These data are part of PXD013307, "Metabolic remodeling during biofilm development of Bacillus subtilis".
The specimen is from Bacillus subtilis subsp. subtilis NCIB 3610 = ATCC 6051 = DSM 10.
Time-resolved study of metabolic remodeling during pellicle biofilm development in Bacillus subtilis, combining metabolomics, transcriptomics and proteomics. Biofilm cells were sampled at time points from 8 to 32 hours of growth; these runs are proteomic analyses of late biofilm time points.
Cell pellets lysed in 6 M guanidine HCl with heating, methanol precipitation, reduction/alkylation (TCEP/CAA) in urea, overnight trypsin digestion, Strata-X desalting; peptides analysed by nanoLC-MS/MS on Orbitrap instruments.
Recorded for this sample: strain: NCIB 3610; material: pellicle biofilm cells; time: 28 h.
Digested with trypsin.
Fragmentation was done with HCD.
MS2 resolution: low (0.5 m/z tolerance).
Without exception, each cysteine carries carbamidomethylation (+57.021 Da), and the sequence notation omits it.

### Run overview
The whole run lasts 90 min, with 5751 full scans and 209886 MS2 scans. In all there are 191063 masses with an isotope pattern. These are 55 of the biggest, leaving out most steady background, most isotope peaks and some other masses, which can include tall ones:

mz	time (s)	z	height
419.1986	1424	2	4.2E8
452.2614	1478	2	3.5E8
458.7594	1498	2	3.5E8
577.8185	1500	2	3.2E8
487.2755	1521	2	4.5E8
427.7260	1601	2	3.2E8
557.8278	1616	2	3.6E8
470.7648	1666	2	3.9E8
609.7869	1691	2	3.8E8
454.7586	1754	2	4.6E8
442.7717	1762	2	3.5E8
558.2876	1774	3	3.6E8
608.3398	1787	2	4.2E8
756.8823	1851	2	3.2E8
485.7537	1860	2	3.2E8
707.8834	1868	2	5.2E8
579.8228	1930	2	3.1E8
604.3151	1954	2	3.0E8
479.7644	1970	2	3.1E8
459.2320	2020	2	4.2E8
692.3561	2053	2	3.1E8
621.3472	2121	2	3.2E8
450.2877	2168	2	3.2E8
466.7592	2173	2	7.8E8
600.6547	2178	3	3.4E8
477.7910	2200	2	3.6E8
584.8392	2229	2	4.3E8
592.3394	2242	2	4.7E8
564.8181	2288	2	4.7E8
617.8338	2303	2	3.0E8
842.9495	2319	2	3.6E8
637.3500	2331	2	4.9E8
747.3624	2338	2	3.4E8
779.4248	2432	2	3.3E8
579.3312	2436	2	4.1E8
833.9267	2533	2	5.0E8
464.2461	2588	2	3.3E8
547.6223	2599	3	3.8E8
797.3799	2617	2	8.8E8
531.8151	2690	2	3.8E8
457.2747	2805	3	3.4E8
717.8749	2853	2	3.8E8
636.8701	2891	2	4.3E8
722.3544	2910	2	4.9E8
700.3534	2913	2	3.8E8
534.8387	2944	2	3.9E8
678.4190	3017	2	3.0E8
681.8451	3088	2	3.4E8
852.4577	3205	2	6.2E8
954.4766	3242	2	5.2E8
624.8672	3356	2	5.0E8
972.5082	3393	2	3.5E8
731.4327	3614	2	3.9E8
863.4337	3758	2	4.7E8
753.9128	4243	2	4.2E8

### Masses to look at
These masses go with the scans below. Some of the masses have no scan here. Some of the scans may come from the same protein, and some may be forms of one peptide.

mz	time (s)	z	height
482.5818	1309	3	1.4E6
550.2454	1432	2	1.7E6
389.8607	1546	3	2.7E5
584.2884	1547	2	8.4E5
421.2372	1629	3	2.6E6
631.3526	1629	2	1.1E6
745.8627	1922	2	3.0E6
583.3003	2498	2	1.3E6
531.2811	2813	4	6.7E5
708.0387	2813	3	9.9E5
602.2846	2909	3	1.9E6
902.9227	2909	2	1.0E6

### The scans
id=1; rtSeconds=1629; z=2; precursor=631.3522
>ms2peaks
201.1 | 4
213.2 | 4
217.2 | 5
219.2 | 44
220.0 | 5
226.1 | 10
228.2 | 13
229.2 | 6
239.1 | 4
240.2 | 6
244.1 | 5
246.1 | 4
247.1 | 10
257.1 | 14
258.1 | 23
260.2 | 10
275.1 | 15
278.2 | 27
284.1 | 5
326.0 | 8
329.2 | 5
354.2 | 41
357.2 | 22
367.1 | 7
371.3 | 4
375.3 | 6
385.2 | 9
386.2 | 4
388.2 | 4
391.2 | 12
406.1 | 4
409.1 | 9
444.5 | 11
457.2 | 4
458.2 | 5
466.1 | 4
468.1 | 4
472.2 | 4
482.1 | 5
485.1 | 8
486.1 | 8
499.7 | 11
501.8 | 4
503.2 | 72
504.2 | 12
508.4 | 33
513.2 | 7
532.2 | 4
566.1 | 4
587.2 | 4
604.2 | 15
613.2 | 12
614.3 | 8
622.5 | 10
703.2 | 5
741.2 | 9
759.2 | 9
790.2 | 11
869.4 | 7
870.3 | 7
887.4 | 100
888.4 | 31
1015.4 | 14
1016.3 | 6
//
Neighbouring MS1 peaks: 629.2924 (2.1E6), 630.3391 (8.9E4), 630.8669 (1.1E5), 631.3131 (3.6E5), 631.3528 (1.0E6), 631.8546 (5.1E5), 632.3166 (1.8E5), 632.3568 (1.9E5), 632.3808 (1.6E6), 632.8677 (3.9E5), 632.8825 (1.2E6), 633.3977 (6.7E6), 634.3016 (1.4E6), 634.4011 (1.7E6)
Assignment: FVKPSVTPMQK
Match probability: 0.99
Alternatives: -
Matched peaks:
ion	m/z
a2	219.2
b2	247.1
y2-H2O	257.1
y2-NH3	258.1
y2	275.1
b3-H2O	357.2
b3	375.3
y3-H2O	388.2
y3	406.1
b4	472.2
y4-H2O	485.1
y4	503.2
y4 isotope	504.2
y9++	508.4
y5-NH3	587.2
y5	604.2
p-H2O++	622.5
y6	703.2
b7-H2O	741.2
b7	759.2
y7	790.2
y8-H2O	869.4
y8	887.4
y8 isotope	888.4
y9	1015.4
y9 isotope	1016.3

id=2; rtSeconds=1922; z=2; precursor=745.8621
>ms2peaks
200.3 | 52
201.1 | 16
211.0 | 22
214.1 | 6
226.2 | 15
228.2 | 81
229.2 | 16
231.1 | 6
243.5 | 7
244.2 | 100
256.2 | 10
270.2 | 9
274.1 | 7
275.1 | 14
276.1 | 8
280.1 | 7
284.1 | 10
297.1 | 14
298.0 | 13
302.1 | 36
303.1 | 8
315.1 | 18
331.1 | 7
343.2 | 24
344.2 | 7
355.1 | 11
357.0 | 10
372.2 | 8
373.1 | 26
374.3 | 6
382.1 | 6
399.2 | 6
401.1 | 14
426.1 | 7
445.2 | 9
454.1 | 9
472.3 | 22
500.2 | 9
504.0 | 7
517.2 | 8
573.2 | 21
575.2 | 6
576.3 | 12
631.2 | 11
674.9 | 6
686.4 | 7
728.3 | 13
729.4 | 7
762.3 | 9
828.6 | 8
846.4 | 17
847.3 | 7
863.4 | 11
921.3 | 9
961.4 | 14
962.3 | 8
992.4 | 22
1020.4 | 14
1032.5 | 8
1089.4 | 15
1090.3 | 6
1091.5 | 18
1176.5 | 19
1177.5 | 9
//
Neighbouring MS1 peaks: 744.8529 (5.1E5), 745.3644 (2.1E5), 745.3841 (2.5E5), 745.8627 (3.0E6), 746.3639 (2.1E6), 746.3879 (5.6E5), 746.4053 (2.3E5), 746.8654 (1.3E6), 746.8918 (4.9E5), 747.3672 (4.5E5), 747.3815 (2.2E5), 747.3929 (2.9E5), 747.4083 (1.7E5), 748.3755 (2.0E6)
Assignment: NLSSGADCITEVPK
Match probability: 0.99
Alternatives: -
Matched peaks:
ion	m/z
b2-NH3	211.0
y2-H2O	226.2
b2	228.2
y2	244.2
b3-H2O	297.1
b3	315.1
y3	343.2
y4	472.3
y9++	517.2
y5	573.2
y6	686.4
y7	846.4
y7 isotope	847.3
y8	961.4
y8 isotope	962.3
y9	1032.5
y10	1089.4
y10 isotope	1090.3
y11	1176.5
y11 isotope	1177.5

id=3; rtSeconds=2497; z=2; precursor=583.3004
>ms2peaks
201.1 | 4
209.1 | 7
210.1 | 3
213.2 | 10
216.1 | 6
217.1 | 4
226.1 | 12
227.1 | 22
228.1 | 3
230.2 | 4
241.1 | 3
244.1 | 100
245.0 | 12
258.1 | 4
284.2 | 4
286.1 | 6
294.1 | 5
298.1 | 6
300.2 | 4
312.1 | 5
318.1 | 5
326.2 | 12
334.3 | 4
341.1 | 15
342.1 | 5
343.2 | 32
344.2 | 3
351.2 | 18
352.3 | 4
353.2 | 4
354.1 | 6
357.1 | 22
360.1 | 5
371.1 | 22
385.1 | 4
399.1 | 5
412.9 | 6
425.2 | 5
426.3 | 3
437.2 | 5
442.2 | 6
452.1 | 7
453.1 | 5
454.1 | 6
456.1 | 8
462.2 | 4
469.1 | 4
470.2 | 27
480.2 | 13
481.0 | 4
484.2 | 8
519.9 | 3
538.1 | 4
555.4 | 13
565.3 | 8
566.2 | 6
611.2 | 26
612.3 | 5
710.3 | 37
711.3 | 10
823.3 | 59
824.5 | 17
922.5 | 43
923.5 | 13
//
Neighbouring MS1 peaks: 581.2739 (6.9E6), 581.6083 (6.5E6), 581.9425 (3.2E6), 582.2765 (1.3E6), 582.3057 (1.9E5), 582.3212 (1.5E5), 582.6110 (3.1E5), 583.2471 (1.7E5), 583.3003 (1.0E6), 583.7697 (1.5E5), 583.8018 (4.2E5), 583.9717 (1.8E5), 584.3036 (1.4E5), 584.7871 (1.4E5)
Assignment: DQVIVMEGFK
Match probability: 0.99
Alternatives: -
Matched peaks:
ion	m/z
a2	216.1
b2-H2O	226.1
b2-NH3	227.1
b2	244.1
y2	294.1
b3-NH3	326.2
b3	343.2
y3	351.2
y3 isotope	352.3
b4	456.1
y4-H2O	462.2
y4	480.2
y4 isotope	481.0
y5	611.2
y5 isotope	612.3
y6	710.3
y6 isotope	711.3
y7	823.3
y7 isotope	824.5
y8	922.5
y8 isotope	923.5

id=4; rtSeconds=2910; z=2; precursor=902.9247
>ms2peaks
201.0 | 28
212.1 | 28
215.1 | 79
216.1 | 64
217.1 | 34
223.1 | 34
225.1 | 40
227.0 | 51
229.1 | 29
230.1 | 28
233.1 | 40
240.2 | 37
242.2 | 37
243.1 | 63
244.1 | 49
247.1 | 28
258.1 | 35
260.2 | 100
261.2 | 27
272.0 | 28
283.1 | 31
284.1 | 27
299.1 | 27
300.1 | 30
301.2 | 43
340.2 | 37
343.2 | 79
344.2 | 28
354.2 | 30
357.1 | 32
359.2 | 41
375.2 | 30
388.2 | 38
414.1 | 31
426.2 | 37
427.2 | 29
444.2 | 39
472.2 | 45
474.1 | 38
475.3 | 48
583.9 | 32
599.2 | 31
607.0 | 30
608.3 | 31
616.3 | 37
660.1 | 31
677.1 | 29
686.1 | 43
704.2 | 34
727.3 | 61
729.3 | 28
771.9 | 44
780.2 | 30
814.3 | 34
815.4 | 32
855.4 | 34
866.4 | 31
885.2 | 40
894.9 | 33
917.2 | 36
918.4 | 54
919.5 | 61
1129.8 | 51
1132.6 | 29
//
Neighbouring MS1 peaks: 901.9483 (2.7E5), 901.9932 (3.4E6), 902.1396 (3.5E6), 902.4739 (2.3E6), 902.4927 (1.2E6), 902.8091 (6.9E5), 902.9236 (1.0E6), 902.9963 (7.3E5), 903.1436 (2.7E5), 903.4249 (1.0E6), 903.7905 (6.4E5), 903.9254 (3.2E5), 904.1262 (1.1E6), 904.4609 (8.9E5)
Assignment: MDQGNMFDHIQEVLK
Match probability: 0.99
Alternatives: -
Matched peaks:
ion	m/z
b2-H2O	229.1
y2-H2O	242.2
b2	247.1
y2	260.2
b3-H2O	357.1
y3	359.2
b3	375.2
b4-H2O	414.1
y5	616.3
b6	677.1
y6	729.3
y13++	780.2
y7	866.4

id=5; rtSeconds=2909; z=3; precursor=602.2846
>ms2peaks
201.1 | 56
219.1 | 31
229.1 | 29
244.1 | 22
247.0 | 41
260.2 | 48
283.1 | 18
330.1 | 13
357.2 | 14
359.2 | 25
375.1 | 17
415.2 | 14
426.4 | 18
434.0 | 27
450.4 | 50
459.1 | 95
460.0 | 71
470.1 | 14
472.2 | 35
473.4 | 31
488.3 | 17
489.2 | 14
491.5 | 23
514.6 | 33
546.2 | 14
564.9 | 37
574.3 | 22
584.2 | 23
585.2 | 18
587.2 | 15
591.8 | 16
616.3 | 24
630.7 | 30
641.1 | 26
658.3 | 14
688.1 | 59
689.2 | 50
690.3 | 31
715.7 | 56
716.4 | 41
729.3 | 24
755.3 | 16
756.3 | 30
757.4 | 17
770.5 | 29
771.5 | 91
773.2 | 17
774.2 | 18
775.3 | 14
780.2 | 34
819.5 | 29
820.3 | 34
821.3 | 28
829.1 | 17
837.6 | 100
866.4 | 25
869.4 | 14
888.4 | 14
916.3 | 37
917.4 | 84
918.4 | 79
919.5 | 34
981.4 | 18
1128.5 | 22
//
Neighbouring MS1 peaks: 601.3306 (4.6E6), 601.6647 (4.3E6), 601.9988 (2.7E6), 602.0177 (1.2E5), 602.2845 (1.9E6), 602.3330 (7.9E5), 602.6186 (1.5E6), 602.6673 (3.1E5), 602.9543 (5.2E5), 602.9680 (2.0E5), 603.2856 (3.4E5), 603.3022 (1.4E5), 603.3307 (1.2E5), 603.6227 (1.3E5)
The same neutral mass as scan 4, at another charge and at about the same time. The peaks in common include that scan's b2, b3, y2, y3, y5, y6, y7 and y13++.
Assignment: MDQGNMFDHIQEVLK
Match probability: 0.99
Alternatives: -
Matched peaks:
ion	m/z
a2	219.1
b2-H2O	229.1
b2	247.0
y2	260.2
b3-H2O	357.2
y3	359.2
b3	375.1
y7++	434.0
y4	488.3
y8++	491.5
b5	546.2
y9++	564.9
y5	616.3
y10++	630.7
y12++	715.7
y6	729.3
b13++	773.2
y13++	780.2
y14++	837.6
y7	866.4
y8	981.4
y9	1128.5

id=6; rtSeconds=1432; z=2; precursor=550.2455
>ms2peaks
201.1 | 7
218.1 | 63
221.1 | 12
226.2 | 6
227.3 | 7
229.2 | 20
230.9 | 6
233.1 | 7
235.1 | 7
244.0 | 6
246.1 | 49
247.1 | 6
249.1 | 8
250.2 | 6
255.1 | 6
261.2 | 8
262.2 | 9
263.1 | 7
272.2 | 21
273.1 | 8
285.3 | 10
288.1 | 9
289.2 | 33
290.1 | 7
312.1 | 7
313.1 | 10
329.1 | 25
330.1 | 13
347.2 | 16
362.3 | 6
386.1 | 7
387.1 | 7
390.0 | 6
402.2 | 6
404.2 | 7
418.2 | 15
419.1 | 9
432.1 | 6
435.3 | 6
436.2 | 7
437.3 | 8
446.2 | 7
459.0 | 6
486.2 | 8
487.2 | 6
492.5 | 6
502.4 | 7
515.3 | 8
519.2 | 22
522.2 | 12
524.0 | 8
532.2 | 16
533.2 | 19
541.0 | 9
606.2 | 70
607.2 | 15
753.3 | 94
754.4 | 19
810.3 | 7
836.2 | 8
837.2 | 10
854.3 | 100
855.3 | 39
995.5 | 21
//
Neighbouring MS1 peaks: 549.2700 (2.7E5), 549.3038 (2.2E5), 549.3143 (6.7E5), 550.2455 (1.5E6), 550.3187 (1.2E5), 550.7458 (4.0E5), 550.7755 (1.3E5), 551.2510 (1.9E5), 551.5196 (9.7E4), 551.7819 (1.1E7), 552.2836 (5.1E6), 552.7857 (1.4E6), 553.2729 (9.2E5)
Assignment: NMTFSTENR
Match probability: 0.99
Alternatives: -
Matched peaks:
ion	m/z
a2	218.1
b2-NH3	229.2
b2	246.1
y2	289.2
b3-H2O	329.1
b3	347.2
y3	418.2
y4	519.2
p-H2O++	541.0
y5	606.2
y5 isotope	607.2
y6	753.3
y6 isotope	754.4
y7	854.3
y7 isotope	855.3

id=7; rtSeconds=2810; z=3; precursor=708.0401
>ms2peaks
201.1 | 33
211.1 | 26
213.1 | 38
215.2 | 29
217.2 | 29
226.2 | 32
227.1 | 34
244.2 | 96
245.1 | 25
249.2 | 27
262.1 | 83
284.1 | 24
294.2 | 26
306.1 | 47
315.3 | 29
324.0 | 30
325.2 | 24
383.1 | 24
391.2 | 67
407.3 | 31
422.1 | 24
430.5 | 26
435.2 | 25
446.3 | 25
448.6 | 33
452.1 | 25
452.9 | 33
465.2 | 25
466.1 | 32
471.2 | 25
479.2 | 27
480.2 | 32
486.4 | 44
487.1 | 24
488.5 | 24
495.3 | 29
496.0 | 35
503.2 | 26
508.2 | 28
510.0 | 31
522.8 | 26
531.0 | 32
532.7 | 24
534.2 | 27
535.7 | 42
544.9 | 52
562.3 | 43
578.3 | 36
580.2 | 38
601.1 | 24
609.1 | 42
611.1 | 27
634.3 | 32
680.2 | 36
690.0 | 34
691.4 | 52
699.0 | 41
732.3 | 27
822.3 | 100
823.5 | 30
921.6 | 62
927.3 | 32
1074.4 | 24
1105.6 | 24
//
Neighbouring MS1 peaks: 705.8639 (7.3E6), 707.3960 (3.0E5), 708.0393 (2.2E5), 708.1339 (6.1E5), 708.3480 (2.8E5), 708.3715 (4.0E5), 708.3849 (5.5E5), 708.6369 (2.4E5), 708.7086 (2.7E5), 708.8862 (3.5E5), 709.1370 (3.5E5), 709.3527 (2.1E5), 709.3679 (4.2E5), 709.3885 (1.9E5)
Assignment: EADHKPEPIAIVGMSGVFPK
Match probability: 0.99
Alternatives: -
Matched peaks:
ion	m/z
b2	201.1
y2-H2O	226.2
b4++ or y2-NH3	227.1
y2	244.2
y7++	383.1
y3	391.2
b4-H2O	435.2
b10++	544.9
b17+++	578.3
y12-H2O++ or b11++	601.1
y6	634.3
y8	822.3
y8 isotope	823.5
y9	921.6
y11	1105.6

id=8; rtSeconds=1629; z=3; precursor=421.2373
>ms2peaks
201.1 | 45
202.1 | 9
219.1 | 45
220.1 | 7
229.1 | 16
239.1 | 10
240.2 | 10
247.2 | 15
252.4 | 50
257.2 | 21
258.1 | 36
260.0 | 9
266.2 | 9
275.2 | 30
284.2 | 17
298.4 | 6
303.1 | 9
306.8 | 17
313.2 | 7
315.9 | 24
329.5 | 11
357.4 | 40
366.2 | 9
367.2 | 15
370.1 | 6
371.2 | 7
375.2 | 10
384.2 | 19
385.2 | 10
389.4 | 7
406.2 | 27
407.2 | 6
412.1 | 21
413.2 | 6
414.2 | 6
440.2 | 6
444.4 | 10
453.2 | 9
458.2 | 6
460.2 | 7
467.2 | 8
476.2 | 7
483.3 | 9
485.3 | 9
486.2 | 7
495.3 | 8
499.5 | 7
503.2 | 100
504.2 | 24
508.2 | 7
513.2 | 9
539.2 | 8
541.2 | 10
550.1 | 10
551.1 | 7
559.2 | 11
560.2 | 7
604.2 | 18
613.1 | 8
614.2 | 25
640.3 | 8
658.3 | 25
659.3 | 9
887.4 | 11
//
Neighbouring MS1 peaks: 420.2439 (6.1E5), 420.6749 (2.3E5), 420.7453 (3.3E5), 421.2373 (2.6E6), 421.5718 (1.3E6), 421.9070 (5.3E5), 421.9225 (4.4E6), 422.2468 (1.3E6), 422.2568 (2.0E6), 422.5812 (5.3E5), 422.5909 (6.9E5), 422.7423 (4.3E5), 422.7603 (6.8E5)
The same neutral mass as scan 1, in a different charge state and at about the same time. Recurring here: scan 1's b2, b3, y2, y3, y4, y5, y8 and y9++.
Assignment: FVKPSVTPMQK
Match probability: 0.99
Alternatives: -
Matched peaks:
ion	m/z
a2	219.1
b2	247.2
y4++	252.4
y2	275.2
y5++	303.1
b7-H2O++	371.2
b3	375.2
y3	406.2
y3 isotope	407.2
y8++	444.4
b9-H2O++ or y4-H2O	485.3
y4	503.2
y4 isotope	504.2
y9++	508.2
b5-H2O	541.2
b5	559.2
y5	604.2
b6-H2O	640.3
b6	658.3
b6 isotope	659.3
y8	887.4

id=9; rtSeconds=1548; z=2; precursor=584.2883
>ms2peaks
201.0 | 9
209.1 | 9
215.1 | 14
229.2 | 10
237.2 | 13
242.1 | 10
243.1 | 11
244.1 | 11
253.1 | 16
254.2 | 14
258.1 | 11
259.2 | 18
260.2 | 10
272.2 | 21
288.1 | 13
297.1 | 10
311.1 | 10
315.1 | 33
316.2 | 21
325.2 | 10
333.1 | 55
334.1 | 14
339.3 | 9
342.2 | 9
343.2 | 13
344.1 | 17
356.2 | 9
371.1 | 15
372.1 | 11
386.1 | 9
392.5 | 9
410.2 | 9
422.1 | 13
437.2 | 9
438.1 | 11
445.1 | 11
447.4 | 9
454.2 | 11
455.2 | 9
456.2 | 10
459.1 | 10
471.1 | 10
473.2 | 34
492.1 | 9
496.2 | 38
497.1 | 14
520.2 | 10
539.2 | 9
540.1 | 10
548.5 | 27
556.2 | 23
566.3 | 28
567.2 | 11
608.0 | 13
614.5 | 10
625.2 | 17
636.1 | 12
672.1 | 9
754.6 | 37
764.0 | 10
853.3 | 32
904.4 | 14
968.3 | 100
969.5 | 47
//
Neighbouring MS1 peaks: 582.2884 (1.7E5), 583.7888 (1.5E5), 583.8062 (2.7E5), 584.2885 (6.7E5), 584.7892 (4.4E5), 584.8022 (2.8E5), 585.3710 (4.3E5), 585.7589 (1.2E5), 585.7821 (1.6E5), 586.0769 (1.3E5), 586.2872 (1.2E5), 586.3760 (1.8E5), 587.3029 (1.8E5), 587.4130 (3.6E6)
Assignment: AKDVEEYWK
Match probability: 0.99
Alternatives: -
Matched peaks:
ion	m/z
b3-H2O	297.1
b3	315.1
y2	333.1
y3	496.2
y3 isotope	497.1
y4	625.2
y6	853.3
y7	968.3
y7 isotope	969.5

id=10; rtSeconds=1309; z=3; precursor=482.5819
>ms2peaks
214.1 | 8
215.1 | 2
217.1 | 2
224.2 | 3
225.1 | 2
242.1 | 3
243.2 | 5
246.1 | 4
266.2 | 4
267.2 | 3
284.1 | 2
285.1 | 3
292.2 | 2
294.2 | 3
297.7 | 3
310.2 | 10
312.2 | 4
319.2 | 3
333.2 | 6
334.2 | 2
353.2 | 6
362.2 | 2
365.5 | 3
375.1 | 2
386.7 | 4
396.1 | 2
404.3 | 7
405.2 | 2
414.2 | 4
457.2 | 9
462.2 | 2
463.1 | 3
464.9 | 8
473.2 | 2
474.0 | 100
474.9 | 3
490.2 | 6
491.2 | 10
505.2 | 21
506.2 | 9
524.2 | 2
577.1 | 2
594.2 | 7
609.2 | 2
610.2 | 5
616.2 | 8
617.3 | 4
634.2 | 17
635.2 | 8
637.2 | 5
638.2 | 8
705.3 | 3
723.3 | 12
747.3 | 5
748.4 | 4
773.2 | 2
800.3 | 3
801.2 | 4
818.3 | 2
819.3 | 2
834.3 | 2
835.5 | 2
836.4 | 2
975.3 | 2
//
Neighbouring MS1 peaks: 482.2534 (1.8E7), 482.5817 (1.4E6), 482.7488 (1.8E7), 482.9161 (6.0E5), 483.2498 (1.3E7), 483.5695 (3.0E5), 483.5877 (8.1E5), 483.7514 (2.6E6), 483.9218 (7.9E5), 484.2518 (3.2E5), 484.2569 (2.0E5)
Assignment: LTQKPSSDDVPMK
Match probability: 0.80
Alternatives: -
Matched peaks:
ion	m/z
y4-NH3	457.2
y4	474.0
y4 isotope	474.9

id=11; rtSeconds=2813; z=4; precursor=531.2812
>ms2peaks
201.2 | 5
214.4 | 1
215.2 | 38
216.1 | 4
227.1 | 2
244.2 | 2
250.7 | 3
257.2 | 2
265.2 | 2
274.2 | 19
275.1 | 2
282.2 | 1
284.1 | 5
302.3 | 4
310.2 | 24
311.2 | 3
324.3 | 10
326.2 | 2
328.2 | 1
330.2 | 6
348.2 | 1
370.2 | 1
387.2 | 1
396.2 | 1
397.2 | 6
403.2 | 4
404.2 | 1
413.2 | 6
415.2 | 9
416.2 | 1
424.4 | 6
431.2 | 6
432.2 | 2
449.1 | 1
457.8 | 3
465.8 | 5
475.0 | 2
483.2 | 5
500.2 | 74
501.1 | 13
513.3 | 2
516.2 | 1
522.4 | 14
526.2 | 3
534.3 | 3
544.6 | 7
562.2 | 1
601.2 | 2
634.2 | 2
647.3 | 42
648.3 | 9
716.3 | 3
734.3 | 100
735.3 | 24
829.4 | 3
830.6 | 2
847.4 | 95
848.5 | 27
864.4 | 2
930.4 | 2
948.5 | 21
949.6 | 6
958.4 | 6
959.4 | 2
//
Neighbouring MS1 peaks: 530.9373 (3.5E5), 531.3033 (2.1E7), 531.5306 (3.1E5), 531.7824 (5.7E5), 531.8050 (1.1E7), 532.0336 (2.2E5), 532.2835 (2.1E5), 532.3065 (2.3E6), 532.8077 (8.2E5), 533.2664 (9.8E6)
The same neutral mass as scan 7, at another charge and at about the same time. Recurring here: scan 7's b2, y2 and y6.
Assignment: EADHKPEPIAIVGMSGVFPK
Match probability: 0.90
Alternatives: -
Matched peaks:
ion	m/z
b2	201.2
y2	244.2
y5++	274.2
y6	634.2

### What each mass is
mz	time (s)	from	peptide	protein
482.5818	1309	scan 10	LTQKPSSDDVPMK (uncertain)	pksN, if the peptide is right
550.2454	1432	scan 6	NMTFSTENR	pksN
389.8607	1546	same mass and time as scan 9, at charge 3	AKDVEEYWK	pksN
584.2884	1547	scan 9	AKDVEEYWK	pksN
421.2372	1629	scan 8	FVKPSVTPMQK	pksN
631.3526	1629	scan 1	FVKPSVTPMQK	pksN
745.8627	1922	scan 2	NLSSGADCITEVPK	pksN
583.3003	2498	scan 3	DQVIVMEGFK	pksN
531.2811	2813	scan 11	EADHKPEPIAIVGMSGVFPK	pksN
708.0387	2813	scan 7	EADHKPEPIAIVGMSGVFPK	pksN
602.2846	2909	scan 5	MDQGNMFDHIQEVLK	pksN
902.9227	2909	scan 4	MDQGNMFDHIQEVLK	pksN

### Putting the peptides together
- Scans 1, 2, 3, 4, 5, 6, 7, 8, 9 and 11: 7 peptides of Polyketide synthase PksN (pksN, O31782). These scans cover residues 3905-3914, 3945-3959 and 4051-4113 of its 5488 residues. Scan 10 may belong here too.